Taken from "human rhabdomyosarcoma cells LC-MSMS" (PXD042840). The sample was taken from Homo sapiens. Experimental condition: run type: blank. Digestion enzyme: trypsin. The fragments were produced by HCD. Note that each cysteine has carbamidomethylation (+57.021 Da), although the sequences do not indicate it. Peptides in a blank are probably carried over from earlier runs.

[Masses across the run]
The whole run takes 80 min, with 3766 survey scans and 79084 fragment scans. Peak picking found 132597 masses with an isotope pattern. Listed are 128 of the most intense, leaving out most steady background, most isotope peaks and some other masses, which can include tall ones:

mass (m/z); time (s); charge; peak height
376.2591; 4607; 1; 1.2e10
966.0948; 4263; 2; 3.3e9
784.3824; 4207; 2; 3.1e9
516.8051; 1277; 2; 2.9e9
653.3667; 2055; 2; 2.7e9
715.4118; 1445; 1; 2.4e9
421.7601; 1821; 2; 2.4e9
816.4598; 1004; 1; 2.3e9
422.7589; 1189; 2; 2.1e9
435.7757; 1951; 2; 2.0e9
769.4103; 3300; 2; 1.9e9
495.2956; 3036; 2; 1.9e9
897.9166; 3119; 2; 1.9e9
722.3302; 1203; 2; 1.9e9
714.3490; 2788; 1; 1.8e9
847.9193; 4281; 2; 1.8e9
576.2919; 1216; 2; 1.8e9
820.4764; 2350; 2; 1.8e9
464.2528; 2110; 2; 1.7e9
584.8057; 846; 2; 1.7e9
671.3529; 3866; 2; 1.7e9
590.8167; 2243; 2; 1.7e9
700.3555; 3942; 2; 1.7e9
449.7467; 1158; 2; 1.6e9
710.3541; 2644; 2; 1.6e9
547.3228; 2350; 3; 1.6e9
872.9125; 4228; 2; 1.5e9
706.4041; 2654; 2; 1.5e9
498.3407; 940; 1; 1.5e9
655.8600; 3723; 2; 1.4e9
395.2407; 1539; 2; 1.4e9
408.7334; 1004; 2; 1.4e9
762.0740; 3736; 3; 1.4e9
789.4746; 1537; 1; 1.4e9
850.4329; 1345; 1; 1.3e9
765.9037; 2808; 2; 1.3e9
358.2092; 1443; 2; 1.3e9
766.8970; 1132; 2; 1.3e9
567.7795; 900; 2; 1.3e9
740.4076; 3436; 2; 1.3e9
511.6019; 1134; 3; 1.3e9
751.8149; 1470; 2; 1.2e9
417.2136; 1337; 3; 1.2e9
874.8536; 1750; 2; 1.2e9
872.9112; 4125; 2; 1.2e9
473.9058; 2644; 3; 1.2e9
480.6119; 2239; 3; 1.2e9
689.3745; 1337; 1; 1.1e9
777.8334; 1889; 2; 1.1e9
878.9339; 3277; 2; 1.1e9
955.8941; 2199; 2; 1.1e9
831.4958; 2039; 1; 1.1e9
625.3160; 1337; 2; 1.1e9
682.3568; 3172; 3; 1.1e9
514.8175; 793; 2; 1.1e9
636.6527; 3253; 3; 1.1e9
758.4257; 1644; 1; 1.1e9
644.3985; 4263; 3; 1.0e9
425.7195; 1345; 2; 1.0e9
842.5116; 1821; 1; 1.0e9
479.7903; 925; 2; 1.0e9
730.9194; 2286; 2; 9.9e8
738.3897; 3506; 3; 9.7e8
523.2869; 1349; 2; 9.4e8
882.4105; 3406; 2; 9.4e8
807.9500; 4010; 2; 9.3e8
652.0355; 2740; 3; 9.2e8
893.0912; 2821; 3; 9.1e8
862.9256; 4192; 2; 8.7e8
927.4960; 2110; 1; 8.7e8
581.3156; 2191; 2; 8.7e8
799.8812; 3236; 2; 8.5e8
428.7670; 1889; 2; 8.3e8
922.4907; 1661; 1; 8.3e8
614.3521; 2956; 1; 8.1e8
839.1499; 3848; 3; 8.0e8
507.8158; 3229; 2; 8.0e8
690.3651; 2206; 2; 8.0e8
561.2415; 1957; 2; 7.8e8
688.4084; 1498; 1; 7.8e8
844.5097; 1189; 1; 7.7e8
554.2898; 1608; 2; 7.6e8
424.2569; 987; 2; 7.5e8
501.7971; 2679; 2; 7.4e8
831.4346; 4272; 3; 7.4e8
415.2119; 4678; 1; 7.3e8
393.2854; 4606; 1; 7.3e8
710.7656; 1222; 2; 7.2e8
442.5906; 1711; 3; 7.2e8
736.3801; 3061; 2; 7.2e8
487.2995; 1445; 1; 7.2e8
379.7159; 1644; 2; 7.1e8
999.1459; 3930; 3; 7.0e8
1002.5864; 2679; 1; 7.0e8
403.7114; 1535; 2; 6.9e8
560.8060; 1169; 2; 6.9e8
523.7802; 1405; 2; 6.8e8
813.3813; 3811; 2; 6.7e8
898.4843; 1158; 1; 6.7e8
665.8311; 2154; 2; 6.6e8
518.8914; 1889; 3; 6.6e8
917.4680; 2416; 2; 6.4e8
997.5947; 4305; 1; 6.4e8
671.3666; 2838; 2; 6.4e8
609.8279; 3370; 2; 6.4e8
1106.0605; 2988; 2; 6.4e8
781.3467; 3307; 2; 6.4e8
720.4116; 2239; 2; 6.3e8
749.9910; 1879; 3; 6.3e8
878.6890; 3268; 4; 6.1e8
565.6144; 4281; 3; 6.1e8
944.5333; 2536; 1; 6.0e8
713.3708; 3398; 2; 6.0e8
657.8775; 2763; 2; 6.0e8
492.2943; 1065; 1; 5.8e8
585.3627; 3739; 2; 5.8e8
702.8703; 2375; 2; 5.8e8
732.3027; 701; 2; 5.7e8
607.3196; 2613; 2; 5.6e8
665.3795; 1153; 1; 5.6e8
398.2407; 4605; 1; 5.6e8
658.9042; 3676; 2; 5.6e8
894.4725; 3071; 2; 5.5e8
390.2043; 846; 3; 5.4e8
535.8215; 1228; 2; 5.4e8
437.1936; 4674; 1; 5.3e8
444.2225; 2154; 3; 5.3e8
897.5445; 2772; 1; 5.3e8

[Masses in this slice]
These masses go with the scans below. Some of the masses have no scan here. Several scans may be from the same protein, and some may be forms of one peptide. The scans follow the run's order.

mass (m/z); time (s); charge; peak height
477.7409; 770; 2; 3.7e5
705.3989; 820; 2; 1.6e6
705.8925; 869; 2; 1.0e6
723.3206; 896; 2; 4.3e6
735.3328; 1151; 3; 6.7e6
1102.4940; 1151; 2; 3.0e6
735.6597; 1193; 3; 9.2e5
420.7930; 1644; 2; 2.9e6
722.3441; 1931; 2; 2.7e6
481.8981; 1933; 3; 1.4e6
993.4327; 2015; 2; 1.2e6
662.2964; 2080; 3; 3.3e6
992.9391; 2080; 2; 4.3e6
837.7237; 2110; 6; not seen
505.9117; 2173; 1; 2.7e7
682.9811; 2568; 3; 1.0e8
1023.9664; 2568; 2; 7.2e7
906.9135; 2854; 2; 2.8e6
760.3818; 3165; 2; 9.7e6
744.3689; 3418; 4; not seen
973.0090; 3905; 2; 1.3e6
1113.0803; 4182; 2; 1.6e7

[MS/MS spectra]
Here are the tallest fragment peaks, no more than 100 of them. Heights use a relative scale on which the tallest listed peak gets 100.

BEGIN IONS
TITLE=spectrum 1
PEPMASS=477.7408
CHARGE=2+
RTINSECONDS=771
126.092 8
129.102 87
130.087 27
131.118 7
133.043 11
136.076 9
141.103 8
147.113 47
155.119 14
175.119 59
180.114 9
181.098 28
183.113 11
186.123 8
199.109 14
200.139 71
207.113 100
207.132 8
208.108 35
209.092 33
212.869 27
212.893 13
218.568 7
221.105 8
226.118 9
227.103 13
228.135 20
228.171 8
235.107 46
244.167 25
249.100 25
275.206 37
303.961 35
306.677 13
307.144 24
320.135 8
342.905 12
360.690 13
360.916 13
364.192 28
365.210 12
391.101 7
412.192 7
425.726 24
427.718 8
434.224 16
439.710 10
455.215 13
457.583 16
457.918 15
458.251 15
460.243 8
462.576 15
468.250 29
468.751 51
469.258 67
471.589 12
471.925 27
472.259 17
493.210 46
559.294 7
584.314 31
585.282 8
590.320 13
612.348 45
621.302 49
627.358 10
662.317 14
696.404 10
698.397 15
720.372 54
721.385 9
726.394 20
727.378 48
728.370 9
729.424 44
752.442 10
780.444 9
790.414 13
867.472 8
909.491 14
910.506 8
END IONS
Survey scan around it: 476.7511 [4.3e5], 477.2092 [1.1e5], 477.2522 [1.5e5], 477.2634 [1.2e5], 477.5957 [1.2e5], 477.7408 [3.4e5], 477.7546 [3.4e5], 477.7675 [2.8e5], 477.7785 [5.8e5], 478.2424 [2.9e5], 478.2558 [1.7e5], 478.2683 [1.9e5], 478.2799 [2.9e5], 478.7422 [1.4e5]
Peptide: SFVKGECK 0.98
Peaks accounted for:
147.113 → y1 +K
307.144 → y2 +C
493.210 → y4 +GE
621.302 → y5 +K
720.372 → y6 +V
360.690 → y6++
434.224 → y7++ +F
235.107 → b2 +SF
129.102 → y1-H2O
130.087 → y1-NH3
207.113 → a2
133.043 → imm. C(cam)

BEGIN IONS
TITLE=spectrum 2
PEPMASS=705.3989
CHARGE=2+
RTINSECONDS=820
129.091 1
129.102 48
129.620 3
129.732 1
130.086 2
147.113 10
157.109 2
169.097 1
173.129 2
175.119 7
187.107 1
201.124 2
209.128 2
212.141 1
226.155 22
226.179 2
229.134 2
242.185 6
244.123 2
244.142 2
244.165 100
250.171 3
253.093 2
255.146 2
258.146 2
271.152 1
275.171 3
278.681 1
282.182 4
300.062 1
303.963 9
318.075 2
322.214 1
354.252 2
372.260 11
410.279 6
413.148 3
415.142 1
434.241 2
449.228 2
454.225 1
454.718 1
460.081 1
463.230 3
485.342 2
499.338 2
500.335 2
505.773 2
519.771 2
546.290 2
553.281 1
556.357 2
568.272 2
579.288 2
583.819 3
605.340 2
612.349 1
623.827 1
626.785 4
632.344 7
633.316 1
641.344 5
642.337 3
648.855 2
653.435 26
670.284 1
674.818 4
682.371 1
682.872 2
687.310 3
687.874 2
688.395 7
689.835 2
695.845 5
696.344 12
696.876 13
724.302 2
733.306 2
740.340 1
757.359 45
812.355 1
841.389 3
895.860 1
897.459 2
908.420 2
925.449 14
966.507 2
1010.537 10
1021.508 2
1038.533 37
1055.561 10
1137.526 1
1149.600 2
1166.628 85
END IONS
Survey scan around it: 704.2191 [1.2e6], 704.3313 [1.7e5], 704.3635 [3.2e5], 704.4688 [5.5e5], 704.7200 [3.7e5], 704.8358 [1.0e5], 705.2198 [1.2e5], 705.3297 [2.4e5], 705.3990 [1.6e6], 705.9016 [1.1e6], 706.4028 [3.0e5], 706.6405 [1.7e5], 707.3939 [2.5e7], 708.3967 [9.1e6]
Peptide: LSGNNRDPALKPK 0.99
Peaks accounted for:
147.113 → y1 +K
244.165 → y2 +P
372.260 → y3 +K
485.342 → y4 +L
653.435 → y6 +PA
605.340 → y11++
648.855 → y12++ +S
201.124 → b2 +LS
258.146 → b3 +G
642.337 → b6 +NNR
757.359 → b7 +D
925.449 → b9 +PA
463.230 → b9++
1038.533 → b10 +L
519.771 → b10++
1166.628 → b11 +K
583.819 → b11++
632.344 → b12++ +P
129.102 → y1-H2O
130.086 → y1-NH3
226.155 → y2-H2O
354.252 → y3-H2O
740.340 → b7-NH3
908.420 → b9-NH3
454.225 → b9-H2O++
454.718 → b9-NH3++
1021.508 → b10-NH3
1149.600 → b11-NH3
623.827 → b12-NH3++
173.129 → a2
897.459 → a9
1010.537 → a10
696.876 → p-NH3++
169.097 → PA internal
242.185 → LK internal
271.152 → NR internal
282.182 → PAL internal
410.279 → PALK internal

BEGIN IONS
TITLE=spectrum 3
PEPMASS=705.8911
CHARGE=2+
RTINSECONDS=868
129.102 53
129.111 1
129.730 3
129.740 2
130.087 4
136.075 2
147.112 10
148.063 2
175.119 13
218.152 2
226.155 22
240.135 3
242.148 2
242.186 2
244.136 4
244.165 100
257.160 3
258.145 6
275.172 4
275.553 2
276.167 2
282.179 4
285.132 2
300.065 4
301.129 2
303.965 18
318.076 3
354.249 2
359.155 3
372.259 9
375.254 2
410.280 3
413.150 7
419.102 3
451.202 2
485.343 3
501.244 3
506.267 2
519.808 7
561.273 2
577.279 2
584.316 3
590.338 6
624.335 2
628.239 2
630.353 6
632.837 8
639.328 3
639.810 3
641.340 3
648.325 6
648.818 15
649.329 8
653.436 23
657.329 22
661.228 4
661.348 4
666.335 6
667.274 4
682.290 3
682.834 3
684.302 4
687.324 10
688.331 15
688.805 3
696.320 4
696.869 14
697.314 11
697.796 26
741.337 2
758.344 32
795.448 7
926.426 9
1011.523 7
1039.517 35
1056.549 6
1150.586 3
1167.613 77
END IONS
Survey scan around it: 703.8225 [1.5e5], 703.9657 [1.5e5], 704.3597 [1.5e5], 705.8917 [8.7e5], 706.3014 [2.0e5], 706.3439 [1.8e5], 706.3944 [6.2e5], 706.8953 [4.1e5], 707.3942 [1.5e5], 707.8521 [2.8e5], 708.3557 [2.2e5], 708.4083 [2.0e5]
Relative to scan 2, the neutral mass is about 0.98 Da heavier. Shared peaks include that scan's b3, y1, y2, y3, y4 and y6. Moved by the same mass, divided by the ion's charge: that scan's b7 to 758.344, b9 to 926.426, b10 to 1039.517, b11 to 1167.613, b11++ to 584.316.
Peptide: LSGN[Deamidated]NRDPALKPK 0.85 / LSGNN[Deamidated]RDPALKPK 0.15
The peaks do not settle the modification site.
Peaks accounted for (top candidate):
147.112 → y1 +K
244.165 → y2 +P
372.259 → y3 +K
485.343 → y4 +L
653.436 → y6 +PA
519.808 → y9++ +NRD
258.145 → b3 +LSG
758.344 → b7
926.426 → b9 +PA
1039.517 → b10 +L
1167.613 → b11 +K
584.316 → b11++
632.837 → b12++ +P
129.102 → y1-H2O
130.087 → y1-NH3
226.155 → y2-H2O
354.249 → y3-H2O
240.135 → b3-H2O
1150.586 → b11-NH3
1011.523 → a10
242.186 → LK internal
282.179 → PAL internal

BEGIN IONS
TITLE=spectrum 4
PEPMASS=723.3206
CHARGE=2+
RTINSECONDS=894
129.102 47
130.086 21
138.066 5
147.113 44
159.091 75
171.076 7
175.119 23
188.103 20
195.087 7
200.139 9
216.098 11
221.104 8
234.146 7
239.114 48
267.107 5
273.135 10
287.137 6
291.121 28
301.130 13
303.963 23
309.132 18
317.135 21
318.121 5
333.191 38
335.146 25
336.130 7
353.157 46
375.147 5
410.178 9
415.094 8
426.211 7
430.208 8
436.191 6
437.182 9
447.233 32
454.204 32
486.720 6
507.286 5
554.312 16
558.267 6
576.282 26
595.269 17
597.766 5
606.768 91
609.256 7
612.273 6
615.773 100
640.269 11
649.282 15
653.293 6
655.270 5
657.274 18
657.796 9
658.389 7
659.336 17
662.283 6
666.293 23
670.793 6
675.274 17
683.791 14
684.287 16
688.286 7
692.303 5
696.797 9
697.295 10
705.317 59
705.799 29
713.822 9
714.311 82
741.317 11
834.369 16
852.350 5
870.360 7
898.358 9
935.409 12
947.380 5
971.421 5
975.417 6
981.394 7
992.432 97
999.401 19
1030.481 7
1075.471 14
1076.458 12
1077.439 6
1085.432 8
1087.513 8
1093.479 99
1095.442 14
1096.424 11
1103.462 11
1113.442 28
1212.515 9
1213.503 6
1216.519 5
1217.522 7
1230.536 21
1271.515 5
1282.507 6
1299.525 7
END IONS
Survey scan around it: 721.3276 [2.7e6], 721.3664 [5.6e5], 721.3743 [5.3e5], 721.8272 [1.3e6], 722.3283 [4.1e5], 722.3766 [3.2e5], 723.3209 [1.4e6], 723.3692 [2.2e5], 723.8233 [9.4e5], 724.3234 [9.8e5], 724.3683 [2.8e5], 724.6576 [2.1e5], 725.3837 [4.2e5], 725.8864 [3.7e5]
Peptide: HTGGGR[Deamidated]ESGSDAWK 0.40
Peaks accounted for:
147.113 → y1 +K
333.191 → y2 +W
1093.479 → y10
239.114 → b2 +HT
353.157 → b4 +GG
410.178 → b5 +G
1299.525 → b13
129.102 → y1-H2O
130.086 → y1-NH3
1075.471 → y10-H2O
1076.458 → y10-NH3
595.269 → y12-H2O++
221.104 → b2-H2O
335.146 → b4-H2O
1095.442 → b12-H2O
1096.424 → b12-NH3
1282.507 → b13-NH3
714.311 → p-H2O++
216.098 → TGG internal
159.091 → imm. W

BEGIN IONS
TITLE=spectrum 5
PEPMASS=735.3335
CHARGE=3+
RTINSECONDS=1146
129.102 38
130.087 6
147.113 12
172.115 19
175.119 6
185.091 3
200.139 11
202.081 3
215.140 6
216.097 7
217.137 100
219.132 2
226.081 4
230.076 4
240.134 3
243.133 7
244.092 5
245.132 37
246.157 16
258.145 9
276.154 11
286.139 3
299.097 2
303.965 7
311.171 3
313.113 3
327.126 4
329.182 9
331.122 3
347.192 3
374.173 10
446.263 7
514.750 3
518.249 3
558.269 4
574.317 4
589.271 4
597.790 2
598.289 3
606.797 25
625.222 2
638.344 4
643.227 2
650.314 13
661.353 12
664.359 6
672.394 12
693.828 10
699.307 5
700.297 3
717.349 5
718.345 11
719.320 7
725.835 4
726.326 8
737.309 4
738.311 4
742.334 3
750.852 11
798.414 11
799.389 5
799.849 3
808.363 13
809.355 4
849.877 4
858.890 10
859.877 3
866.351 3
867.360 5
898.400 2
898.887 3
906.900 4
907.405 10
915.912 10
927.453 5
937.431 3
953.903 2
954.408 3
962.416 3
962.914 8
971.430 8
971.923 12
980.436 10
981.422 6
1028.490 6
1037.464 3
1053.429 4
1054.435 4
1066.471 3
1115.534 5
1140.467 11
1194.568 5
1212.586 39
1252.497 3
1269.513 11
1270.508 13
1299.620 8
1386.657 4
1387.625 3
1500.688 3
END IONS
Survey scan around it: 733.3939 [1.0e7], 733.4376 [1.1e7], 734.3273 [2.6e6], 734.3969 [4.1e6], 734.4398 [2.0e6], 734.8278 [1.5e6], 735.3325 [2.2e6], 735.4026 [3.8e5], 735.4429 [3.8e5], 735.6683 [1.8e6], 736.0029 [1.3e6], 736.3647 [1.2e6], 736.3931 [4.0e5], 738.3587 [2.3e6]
Peptide: MLENTDNSSPSTEHSQGLEK 0.99
Peaks accounted for:
147.113 → y1 +K
276.154 → y2 +E
446.263 → y4 +GL
574.317 → y5 +Q
661.353 → y6 +S
798.414 → y7 +H
927.453 → y8 +E
1028.490 → y9 +T
514.750 → y9++
1115.534 → y10 +S
558.269 → y10++
1212.586 → y11 +P
606.797 → y11++
1299.620 → y12 +S
650.314 → y12++
1386.657 → y13 +S
693.828 → y13++
1500.688 → y14 +N
750.852 → y14++
808.363 → y15++ +D
858.890 → y16++ +T
915.912 → y17++ +N
980.436 → y18++ +E
245.132 → b2 +ML
374.173 → b3 +E
589.271 → b5 +NT
129.102 → y1-H2O
130.087 → y1-NH3
258.145 → y2-H2O
1194.568 → y11-H2O
597.790 → y11-H2O++
598.289 → y11-NH3++
742.334 → y14-NH3++
799.849 → y15-NH3++
849.877 → y16-H2O++
906.900 → y17-H2O++
907.405 → y17-NH3++
971.430 → y18-H2O++
971.923 → y18-NH3++
217.137 → a2
185.091 → SP internal
202.081 → NS internal
215.140 → LE-CO internal
216.097 → NT internal
226.081 → EN-H2O internal
230.076 → DN internal
243.133 → LE internal
244.092 → EN internal
286.139 → PST internal

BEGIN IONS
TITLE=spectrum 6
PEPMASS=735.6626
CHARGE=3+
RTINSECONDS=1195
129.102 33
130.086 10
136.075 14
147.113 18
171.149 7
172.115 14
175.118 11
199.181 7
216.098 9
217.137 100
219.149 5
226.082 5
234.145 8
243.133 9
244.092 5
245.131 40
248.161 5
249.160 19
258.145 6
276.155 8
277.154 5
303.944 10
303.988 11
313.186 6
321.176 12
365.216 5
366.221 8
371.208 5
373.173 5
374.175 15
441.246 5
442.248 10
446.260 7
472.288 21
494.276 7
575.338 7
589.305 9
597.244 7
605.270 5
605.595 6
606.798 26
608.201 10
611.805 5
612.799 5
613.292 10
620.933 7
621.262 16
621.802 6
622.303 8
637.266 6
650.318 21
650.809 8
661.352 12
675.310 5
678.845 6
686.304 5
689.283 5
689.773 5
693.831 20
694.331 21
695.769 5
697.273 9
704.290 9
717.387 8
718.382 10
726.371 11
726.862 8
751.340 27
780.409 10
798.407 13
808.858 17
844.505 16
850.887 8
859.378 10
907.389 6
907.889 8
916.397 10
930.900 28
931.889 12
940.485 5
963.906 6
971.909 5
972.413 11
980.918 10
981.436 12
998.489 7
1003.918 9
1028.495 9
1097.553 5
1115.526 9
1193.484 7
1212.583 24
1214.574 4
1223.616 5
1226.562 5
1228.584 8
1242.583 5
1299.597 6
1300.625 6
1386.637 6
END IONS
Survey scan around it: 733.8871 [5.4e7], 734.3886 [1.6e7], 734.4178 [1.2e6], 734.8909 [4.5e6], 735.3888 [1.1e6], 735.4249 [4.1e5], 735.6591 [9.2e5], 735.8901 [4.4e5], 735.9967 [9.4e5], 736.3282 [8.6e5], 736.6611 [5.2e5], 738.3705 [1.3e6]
Compared with scan 5, the neutral mass is about 0.99 Da heavier. Recurring here: that scan's y9, y10, y11, y11++, y12, y12++, y13 and y13++. Shifted by that mass, divided by the ion's charge: scan 5's y14++ to 751.340, y15++ to 808.858, y16++ to 859.378, y17++ to 916.397, y18++ to 980.918.
Peptide: MLENTDN[Deamidated]SSPSTEHSQGLEK 0.98
Peaks accounted for:
147.113 → y1 +K
276.155 → y2 +E
446.260 → y4 +GL
661.352 → y6 +SQ
798.407 → y7 +H
1028.495 → y9 +TE
1115.526 → y10 +S
1212.583 → y11 +P
606.798 → y11++
1299.597 → y12 +S
650.318 → y12++
1386.637 → y13 +S
693.831 → y13++
751.340 → y14++ +N[Deamidated]
808.858 → y15++ +D
859.378 → y16++ +T
916.397 → y17++ +N
980.918 → y18++ +E
245.131 → b2 +ML
374.175 → b3 +E
704.290 → b6 +NTD
129.102 → y1-H2O
130.086 → y1-NH3
258.145 → y2-H2O
780.409 → y7-H2O
907.389 → y17-H2O++
907.889 → y17-NH3++
971.909 → y18-H2O++
972.413 → y18-NH3++
217.137 → a2
216.098 → NT internal
226.082 → EN-H2O internal
243.133 → LE internal
244.092 → EN internal
373.173 → SPST internal
694.331 → y13++ isotope

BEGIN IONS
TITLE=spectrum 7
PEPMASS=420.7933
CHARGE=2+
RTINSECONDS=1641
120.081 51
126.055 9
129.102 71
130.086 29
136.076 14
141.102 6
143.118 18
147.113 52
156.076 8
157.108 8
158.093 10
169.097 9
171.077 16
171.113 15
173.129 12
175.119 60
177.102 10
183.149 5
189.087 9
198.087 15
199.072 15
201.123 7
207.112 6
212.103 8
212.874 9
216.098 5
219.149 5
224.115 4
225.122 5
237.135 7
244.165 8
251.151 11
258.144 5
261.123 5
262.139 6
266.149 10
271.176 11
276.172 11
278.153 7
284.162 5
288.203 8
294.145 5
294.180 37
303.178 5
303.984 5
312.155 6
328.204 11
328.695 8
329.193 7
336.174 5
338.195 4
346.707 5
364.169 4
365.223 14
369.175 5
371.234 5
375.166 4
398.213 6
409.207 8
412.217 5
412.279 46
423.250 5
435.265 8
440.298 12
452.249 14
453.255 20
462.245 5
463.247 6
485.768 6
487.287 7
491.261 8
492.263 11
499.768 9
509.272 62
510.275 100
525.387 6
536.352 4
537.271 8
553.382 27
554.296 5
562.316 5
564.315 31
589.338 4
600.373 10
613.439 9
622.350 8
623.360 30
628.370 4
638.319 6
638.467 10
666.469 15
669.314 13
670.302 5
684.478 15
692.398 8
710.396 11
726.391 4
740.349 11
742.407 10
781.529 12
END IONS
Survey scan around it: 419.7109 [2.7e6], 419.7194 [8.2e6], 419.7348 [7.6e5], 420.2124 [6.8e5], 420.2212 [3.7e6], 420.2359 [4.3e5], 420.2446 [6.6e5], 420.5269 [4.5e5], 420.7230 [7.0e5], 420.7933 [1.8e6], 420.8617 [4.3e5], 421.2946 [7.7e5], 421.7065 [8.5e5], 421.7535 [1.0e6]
Peptide: RAVIILR 0.98
Peaks accounted for:
175.119 → y1 +R
288.203 → y2 +L
613.439 → y5 +VII
684.478 → y6 +A
440.298 → b4
553.382 → b5 +I
666.469 → b6 +L
157.108 → y1-H2O
158.093 → y1-NH3
271.176 → y2-NH3
536.352 → b5-NH3
525.387 → a5
638.467 → a6
412.279 → p-NH3++

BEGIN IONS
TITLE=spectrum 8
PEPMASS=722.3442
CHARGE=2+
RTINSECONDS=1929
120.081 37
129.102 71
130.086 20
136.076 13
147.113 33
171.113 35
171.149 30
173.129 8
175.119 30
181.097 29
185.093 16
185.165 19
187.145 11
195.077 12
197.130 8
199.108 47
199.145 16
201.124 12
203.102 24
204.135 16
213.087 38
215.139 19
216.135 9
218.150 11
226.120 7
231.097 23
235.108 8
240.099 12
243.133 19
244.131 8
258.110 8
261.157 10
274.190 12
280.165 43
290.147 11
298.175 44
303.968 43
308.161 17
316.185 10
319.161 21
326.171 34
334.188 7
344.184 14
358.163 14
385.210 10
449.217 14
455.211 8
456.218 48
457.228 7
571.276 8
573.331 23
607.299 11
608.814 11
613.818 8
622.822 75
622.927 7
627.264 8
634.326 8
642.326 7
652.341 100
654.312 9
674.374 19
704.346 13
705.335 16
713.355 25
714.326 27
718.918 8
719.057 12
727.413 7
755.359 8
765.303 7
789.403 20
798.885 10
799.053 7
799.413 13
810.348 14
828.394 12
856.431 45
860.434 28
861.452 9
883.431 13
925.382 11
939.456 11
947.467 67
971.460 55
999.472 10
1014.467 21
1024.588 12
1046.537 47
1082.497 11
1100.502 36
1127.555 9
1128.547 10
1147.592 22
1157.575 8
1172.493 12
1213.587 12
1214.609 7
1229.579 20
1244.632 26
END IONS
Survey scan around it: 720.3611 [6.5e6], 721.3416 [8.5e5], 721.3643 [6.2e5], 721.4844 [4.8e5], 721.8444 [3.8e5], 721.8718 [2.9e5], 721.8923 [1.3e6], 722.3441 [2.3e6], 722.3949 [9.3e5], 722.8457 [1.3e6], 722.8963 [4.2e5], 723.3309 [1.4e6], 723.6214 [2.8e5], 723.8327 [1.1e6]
Peptide: ETLEDGFPVHDGK 0.99
Peaks accounted for:
147.113 → y1 +K
204.135 → y2 +G
319.161 → y3 +D
456.218 → y4 +H
652.341 → y6 +PV
799.413 → y7 +F
856.431 → y8 +G
971.460 → y9 +D
1100.502 → y10 +E
1213.587 → y11 +L
607.299 → y11++
231.097 → b2 +ET
344.184 → b3 +L
129.102 → y1-H2O
130.086 → y1-NH3
634.326 → y6-H2O
1082.497 → y10-H2O
213.087 → b2-H2O
326.171 → b3-H2O
455.211 → b4-H2O
627.264 → b6-H2O
203.102 → a2
316.185 → a3
334.188 → PVH internal
358.163 → LED internal
449.217 → PVHD internal
120.081 → imm. F
Probable co-eluting peptide: TTIIWDAHTGEAK [z=2] - y2 218.150, y6 642.326, y7 713.355, y9 1014.467, y10 1127.555

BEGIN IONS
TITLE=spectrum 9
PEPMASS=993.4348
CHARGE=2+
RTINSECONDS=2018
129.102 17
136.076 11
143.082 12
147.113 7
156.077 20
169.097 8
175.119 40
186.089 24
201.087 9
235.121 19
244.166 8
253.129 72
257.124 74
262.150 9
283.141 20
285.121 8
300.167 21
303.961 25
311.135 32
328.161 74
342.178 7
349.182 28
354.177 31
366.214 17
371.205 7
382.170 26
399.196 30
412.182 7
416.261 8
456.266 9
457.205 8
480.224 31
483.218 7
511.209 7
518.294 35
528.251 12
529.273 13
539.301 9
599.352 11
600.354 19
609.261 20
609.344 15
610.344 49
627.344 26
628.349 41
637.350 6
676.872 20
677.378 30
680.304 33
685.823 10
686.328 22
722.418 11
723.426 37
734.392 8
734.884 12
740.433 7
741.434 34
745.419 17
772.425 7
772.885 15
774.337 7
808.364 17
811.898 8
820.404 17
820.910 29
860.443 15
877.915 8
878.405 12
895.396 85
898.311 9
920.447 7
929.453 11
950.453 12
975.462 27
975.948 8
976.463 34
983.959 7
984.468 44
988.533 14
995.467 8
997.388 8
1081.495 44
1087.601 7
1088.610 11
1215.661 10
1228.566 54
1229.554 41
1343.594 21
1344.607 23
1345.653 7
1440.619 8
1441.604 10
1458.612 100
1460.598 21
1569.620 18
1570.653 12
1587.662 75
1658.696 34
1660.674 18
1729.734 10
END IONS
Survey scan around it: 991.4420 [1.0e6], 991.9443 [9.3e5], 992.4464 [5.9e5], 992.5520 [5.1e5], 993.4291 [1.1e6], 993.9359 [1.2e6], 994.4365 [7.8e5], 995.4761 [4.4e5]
Peptide: AANAAEN[Deamidated]DFSVSQAEMSSR 0.99
Peaks accounted for:
175.119 → y1 +R
262.150 → y2 +S
349.182 → y3 +S
480.224 → y4 +M
609.261 → y5 +E
680.304 → y6 +A
808.364 → y7 +Q
895.396 → y8 +S
1081.495 → y10 +SV
1228.566 → y11 +F
1343.594 → y12 +D
1458.612 → y13 +N[Deamidated]
1587.662 → y14 +E
1658.696 → y15 +A
1729.734 → y16 +A
143.082 → b2 +AA
257.124 → b3 +N
328.161 → b4 +A
399.196 → b5 +A
976.463 → y9-H2O
1440.619 → y13-H2O
1441.604 → y13-NH3
311.135 → b4-NH3
382.170 → b5-NH3
511.209 → b6-NH3
300.167 → a4
371.205 → a5
186.089 → AN internal
201.087 → AE internal
1344.607 → y12 isotope

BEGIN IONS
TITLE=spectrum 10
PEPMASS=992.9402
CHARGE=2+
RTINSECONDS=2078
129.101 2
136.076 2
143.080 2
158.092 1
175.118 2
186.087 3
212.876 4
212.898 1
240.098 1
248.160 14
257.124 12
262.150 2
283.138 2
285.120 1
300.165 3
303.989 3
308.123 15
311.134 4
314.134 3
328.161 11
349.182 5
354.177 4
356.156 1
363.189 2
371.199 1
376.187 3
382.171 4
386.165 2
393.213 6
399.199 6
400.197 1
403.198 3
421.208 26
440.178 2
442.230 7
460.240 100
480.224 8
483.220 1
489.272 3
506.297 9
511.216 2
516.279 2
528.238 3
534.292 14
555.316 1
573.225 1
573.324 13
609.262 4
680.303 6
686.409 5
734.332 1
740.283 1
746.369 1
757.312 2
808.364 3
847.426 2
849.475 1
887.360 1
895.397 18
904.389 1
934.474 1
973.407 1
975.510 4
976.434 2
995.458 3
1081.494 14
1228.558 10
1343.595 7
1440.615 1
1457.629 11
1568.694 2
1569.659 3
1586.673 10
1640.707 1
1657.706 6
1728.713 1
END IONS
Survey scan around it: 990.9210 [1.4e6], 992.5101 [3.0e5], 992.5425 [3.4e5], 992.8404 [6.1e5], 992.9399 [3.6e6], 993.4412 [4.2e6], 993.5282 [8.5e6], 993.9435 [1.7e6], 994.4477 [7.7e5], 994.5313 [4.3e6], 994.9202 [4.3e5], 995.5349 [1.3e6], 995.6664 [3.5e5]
Against scan 9, this peptide measures about 0.99 Da lighter. Shared peaks include that scan's y4, y5, y6, y7, y8, y10, y11 and y12. Shifted by that mass: scan 9's y13 to 1457.629, y14 to 1586.673, y15 to 1657.706.
Peptide: AANAAENDFSVSQAEMSSR 0.99
Peaks accounted for:
175.118 → y1 +R
262.150 → y2 +S
349.182 → y3 +S
480.224 → y4 +M
609.262 → y5 +E
680.303 → y6 +A
808.364 → y7 +Q
895.397 → y8 +S
1081.494 → y10 +SV
1228.558 → y11 +F
1343.595 → y12 +D
1457.629 → y13 +N
1586.673 → y14 +E
1657.706 → y15 +A
143.080 → b2 +AA
257.124 → b3 +N
328.161 → b4 +A
399.199 → b5 +A
528.238 → b6 +E
757.312 → b8 +ND
904.389 → b9 +F
158.092 → y1-NH3
1440.615 → y13-NH3
1569.659 → y14-NH3
1640.707 → y15-NH3
240.098 → b3-NH3
311.134 → b4-NH3
382.171 → b5-NH3
511.216 → b6-NH3
740.283 → b8-NH3
887.360 → b9-NH3
973.407 → b10-H2O
300.165 → a4
386.165 → NAAE internal
421.208 → FSVS internal

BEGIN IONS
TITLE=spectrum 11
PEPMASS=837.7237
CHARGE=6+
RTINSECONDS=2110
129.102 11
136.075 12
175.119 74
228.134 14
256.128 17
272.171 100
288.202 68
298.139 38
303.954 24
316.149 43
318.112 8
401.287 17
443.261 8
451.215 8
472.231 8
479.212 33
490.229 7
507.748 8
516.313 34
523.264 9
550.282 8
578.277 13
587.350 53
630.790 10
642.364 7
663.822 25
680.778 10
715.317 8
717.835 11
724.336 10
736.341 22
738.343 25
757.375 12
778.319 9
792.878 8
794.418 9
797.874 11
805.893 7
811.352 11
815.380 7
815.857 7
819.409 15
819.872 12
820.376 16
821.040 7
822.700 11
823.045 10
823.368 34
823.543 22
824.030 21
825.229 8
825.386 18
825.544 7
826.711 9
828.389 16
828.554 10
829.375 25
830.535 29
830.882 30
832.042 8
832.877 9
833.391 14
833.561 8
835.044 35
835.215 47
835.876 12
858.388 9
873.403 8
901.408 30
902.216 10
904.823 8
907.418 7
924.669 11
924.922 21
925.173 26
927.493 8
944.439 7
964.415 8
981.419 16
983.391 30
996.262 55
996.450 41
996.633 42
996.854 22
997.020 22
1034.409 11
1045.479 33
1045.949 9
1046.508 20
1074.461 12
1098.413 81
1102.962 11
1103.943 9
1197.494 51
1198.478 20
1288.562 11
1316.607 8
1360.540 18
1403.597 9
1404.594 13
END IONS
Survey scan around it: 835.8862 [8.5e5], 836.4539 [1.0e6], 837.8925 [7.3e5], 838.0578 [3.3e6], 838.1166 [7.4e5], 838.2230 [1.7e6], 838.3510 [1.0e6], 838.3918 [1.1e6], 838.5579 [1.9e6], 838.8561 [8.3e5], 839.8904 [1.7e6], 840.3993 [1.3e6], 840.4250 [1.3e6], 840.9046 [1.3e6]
Peptide: no confident match

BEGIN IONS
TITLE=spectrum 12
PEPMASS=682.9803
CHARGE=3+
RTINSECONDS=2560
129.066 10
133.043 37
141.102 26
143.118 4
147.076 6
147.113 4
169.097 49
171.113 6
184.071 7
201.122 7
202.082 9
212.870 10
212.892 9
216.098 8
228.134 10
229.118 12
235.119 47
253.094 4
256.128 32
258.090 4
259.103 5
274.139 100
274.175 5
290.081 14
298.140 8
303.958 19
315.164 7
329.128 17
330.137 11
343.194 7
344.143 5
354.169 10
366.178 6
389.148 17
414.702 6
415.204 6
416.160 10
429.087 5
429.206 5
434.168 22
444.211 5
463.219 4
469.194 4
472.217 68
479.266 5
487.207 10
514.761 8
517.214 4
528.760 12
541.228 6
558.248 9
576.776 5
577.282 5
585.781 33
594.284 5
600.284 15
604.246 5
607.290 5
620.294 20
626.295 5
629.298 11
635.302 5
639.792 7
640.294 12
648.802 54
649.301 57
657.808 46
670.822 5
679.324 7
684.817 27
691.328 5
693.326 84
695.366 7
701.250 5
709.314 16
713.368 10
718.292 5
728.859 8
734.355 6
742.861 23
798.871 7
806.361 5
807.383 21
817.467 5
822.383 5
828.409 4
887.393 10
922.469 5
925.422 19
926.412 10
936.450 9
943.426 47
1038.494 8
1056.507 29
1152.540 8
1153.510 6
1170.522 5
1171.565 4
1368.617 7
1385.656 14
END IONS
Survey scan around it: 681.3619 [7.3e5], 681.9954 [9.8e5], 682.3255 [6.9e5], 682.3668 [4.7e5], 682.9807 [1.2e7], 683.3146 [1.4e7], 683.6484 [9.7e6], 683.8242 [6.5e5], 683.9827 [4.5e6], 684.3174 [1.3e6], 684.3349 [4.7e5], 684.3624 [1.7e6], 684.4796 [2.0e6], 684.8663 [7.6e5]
Peptide: HPHDIIDDINSGAVECPAS 0.99
Peaks accounted for:
274.139 → y3 +PAS
434.168 → y4 +C
235.119 → b2 +HP
487.207 → b4 +HD
600.284 → b5 +I
713.368 → b6 +I
828.409 → b7 +D
414.702 → b7++
943.426 → b8 +D
472.217 → b8++
1056.507 → b9 +I
528.760 → b9++
585.781 → b10++ +N
629.298 → b11++ +S
657.808 → b12++ +G
1385.656 → b13 +A
693.326 → b13++
742.861 → b14++ +V
807.383 → b15++ +E
887.393 → b16++ +C
256.128 → y3-H2O
416.160 → y4-H2O
354.169 → b3-H2O
469.194 → b4-H2O
695.366 → b6-H2O
925.422 → b8-H2O
463.219 → b8-H2O++
1038.494 → b9-H2O
1152.540 → b10-H2O
576.776 → b10-H2O++
620.294 → b11-H2O++
648.802 → b12-H2O++
649.301 → b12-NH3++
1368.617 → b13-NH3
684.817 → b13-NH3++
734.355 → b14-NH3++
798.871 → b15-NH3++
129.066 → GA internal
141.102 → PA-CO internal
143.118 → AV-CO internal
169.097 → PA internal
171.113 → AV internal
184.071 → NS-H2O internal
201.122 → DI-CO internal
202.082 → NS internal
216.098 → SGA internal
228.134 → IN internal
229.118 → DI internal
253.094 → HD internal
258.090 → CP internal
259.103 → NSG internal
290.081 → EC internal
315.164 → INS internal
329.128 → CPA internal
344.143 → IDD internal
366.178 → HDI internal
389.148 → VEC internal
133.043 → imm. C(cam)
415.204 → b7++ isotope
577.282 → b10-H2O++ isotope

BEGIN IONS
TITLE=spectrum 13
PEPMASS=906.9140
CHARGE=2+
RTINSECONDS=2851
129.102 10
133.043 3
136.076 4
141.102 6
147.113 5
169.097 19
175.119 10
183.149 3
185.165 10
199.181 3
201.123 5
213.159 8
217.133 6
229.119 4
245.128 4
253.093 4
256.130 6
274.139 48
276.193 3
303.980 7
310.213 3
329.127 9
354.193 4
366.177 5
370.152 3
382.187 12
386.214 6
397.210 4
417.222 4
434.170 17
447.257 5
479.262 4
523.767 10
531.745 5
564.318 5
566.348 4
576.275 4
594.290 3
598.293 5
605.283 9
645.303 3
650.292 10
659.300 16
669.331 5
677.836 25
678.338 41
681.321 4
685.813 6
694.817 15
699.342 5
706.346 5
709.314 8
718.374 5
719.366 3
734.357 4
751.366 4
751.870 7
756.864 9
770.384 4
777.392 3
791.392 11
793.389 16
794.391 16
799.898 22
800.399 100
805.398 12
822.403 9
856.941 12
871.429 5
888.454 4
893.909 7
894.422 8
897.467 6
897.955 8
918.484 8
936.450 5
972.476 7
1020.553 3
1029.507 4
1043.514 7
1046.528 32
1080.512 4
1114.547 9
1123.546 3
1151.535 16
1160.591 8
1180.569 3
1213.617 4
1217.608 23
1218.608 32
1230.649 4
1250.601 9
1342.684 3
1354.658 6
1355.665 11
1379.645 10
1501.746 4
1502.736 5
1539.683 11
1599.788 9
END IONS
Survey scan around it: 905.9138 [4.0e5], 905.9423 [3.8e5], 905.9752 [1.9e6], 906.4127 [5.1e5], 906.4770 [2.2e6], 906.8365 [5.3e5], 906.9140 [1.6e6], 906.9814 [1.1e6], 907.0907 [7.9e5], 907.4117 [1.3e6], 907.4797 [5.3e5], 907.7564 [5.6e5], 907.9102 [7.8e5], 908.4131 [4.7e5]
Relative to scan 12, this peptide measures about 234.11 Da lighter. Shared peaks include that scan's y3 and y4. Moved by the same mass: that scan's b5 to 366.177 (b3 here), b6 to 479.262 (b4 here), b7 to 594.290 (b5 here), b8 to 709.314 (b6 here), b9 to 822.403 (b7 here).
Peptide: HDIIDDINSGAVECPAS 0.99
Peaks accounted for:
274.139 → y3 +PAS
434.170 → y4 +C
253.093 → b2 +HD
366.177 → b3 +I
479.262 → b4 +I
594.290 → b5 +D
709.314 → b6 +D
822.403 → b7 +I
936.450 → b8 +N
1080.512 → b10 +SG
1151.535 → b11 +A
576.275 → b11++
1250.601 → b12 +V
1379.645 → b13 +E
1539.683 → b14 +C
256.130 → y3-H2O
531.745 → b10-H2O++
681.321 → b13-H2O++
1123.546 → a11
133.043 → imm. C(cam)

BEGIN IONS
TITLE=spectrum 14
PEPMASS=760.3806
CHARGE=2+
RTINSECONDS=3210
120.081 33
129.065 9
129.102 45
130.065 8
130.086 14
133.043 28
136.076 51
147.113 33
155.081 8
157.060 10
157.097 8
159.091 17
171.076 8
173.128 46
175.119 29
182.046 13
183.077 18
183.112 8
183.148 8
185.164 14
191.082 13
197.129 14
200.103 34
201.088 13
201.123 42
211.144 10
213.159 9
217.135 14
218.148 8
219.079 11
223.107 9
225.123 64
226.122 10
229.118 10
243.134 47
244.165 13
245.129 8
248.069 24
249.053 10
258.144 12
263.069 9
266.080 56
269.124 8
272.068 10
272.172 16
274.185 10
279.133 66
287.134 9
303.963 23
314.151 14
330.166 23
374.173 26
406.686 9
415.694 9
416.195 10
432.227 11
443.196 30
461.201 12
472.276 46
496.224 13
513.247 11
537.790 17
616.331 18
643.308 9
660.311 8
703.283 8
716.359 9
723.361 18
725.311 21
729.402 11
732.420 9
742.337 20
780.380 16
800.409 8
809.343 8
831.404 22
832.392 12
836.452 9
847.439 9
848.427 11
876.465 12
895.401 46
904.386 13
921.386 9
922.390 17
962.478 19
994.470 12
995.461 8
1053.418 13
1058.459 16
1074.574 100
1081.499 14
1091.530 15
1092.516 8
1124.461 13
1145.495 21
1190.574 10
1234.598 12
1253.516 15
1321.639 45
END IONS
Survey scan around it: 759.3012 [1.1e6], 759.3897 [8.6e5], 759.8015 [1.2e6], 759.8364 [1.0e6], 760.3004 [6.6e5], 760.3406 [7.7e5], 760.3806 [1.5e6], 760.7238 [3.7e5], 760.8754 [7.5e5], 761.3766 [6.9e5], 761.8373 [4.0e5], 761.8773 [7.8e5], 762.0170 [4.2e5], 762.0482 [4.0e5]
Peptide: SIEVEN[Deamidated]DFLPVEK 0.95
Peaks accounted for:
147.113 → y1 +K
472.276 → y4 +PVE
732.420 → y6 +FL
847.439 → y7 +D
962.478 → y8 +N[Deamidated]
1091.530 → y9 +E
1190.574 → y10 +V
660.311 → y11++ +E
201.123 → b2 +SI
330.166 → b3 +E
129.102 → y1-H2O
130.086 → y1-NH3
258.144 → y2-H2O
183.112 → b2-H2O
173.128 → a2
120.081 → imm. F

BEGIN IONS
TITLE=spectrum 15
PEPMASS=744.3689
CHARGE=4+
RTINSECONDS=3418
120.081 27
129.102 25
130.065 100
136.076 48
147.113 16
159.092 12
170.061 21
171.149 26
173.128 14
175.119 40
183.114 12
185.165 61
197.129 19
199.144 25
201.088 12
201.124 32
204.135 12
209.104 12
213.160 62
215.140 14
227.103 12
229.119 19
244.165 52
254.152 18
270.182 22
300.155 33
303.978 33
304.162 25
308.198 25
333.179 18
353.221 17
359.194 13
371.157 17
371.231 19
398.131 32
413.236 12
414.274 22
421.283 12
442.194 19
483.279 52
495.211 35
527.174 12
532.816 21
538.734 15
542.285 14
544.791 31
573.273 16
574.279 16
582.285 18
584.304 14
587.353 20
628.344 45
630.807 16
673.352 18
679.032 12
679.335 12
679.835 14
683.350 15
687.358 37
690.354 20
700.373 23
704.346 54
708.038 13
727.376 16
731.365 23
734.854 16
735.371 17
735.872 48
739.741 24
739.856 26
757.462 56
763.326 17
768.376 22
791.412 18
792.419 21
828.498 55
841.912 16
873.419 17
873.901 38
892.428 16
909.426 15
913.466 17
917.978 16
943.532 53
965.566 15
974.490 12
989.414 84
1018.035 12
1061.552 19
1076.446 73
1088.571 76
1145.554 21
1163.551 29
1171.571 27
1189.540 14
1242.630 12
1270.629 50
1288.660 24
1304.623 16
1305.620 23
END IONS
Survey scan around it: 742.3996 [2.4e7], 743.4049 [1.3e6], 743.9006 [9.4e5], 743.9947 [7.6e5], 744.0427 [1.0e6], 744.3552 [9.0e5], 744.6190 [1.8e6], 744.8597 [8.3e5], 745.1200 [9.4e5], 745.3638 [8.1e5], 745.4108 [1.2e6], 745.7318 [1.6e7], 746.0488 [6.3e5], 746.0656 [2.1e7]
Peptide: AHLDHIPDYTPPLLTTISPEQESDER 0.99
Peaks accounted for:
175.119 → y1 +R
304.162 → y2 +E
763.326 → y6
989.414 → y8 +PE
495.211 → y8++
1076.446 → y9 +S
538.734 → y9++
1189.540 → y10 +I
209.104 → b2 +AH
574.279 → b5 +LDH
687.358 → b6 +I
1163.551 → b10
582.285 → b10++
630.807 → b11++ +P
679.335 → b12++ +P
735.872 → b13++ +L
792.419 → b14++ +L
1145.554 → b10-H2O
573.273 → b10-H2O++
739.856 → p-H2O++++
308.198 → PPL internal
421.283 → PPLL internal
442.194 → SPEQ internal
136.076 → imm. Y
679.835 → b12++ isotope

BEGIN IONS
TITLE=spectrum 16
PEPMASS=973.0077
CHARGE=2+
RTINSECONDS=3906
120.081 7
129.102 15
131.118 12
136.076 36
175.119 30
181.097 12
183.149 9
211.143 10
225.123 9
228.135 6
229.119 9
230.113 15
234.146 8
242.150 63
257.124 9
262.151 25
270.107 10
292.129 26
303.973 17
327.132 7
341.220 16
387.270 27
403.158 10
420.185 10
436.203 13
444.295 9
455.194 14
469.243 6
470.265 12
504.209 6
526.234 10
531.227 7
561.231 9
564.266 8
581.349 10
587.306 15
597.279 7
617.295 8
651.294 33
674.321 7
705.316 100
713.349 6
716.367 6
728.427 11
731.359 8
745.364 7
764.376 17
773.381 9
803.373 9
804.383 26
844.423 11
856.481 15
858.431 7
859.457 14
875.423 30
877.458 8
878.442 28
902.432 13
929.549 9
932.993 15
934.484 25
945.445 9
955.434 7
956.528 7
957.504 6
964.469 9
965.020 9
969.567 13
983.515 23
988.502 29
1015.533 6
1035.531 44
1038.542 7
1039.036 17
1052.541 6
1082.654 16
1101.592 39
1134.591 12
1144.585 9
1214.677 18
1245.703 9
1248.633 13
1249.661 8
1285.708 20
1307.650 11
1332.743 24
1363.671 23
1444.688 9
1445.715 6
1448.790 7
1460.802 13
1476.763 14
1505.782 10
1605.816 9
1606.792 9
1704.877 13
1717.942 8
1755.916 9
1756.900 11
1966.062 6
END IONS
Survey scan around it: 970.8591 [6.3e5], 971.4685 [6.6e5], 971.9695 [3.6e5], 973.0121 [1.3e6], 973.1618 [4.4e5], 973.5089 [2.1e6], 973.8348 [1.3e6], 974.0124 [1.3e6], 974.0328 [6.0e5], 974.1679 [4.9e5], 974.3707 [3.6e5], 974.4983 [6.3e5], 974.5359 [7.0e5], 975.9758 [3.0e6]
Peptide: VAGPN[Deamidated]GYAILLAVPGSSDSR 0.90
Peaks accounted for:
175.119 → y1 +R
262.151 → y2 +S
705.316 → y7
804.383 → y8 +V
875.423 → y9 +A
988.502 → y10 +L
1101.592 → y11 +L
1214.677 → y12 +I
1285.708 → y13 +A
1448.790 → y14 +Y
1505.782 → y15 +G
228.135 → b3 +VAG
844.423 → b9
957.504 → b10 +L
716.367 → y14-NH3++
1756.900 → y18-H2O
270.107 → GPN[Deamidated] internal
292.129 → GYA internal
327.132 → GPN[Deamidated]G internal
504.209 → PN[Deamidated]GYA internal
617.295 → PN[Deamidated]GYAI internal
136.076 → imm. Y

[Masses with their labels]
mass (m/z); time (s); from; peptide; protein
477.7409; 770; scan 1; SFVKGECK; ZC3HAV1L
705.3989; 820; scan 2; LSGNNRDPALKPK; ALKBH5
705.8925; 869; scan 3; LSGN[Deamidated]NRDPALKPK (site uncertain); ALKBH5
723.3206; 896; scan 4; HTGGGR[Deamidated]ESGSDAWK (only a guess); ALDH7A1, if the peptide is right
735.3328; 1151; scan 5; MLENTDNSSPSTEHSQGLEK; ZC3HAV1L
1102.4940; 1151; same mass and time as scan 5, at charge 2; MLENTDNSSPSTEHSQGLEK; ZC3HAV1L
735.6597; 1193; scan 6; MLENTDN[Deamidated]SSPSTEHSQGLEK; ZC3HAV1L
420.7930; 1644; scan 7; RAVIILR; ALKBH5
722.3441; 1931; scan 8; ETLEDGFPVHDGK; HMOX2
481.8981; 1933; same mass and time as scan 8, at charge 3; ETLEDGFPVHDGK; HMOX2
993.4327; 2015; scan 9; AANAAEN[Deamidated]DFSVSQAEMSSR; ABCF1
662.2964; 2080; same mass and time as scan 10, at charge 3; AANAAENDFSVSQAEMSSR; ABCF1
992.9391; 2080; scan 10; AANAAENDFSVSQAEMSSR; ABCF1
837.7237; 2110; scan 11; not assigned; -
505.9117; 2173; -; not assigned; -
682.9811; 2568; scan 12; HPHDIIDDINSGAVECPAS; RPL12
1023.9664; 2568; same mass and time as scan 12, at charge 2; HPHDIIDDINSGAVECPAS; RPL12
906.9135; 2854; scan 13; HDIIDDINSGAVECPAS; RPL12
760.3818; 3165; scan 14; SIEVEN[Deamidated]DFLPVEK; SH3KBP1
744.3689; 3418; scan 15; AHLDHIPDYTPPLLTTISPEQESDER; CLASRP
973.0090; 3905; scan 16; VAGPN[Deamidated]GYAILLAVPGSSDSR; RBM15
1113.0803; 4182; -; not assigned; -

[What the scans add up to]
- Scans 1, 5 and 6: 2 peptides of Zinc finger CCCH-type antiviral protein 1-like (ZC3HAV1L, Q96H79). These scans cover residues 196-203 and 249-268 of its 300 residues.
- Scans 2, 3 and 7: 2 peptides of RNA demethylase ALKBH5 (ALKBH5, Q6P6C2). These scans cover residues 277-283 and 311-323 of its 394 residues.
- Scans 12 and 13: 2 peptides of Large ribosomal subunit protein uL11 (RPL12, P30050). These scans cover residues 147-165 of its 165 residues.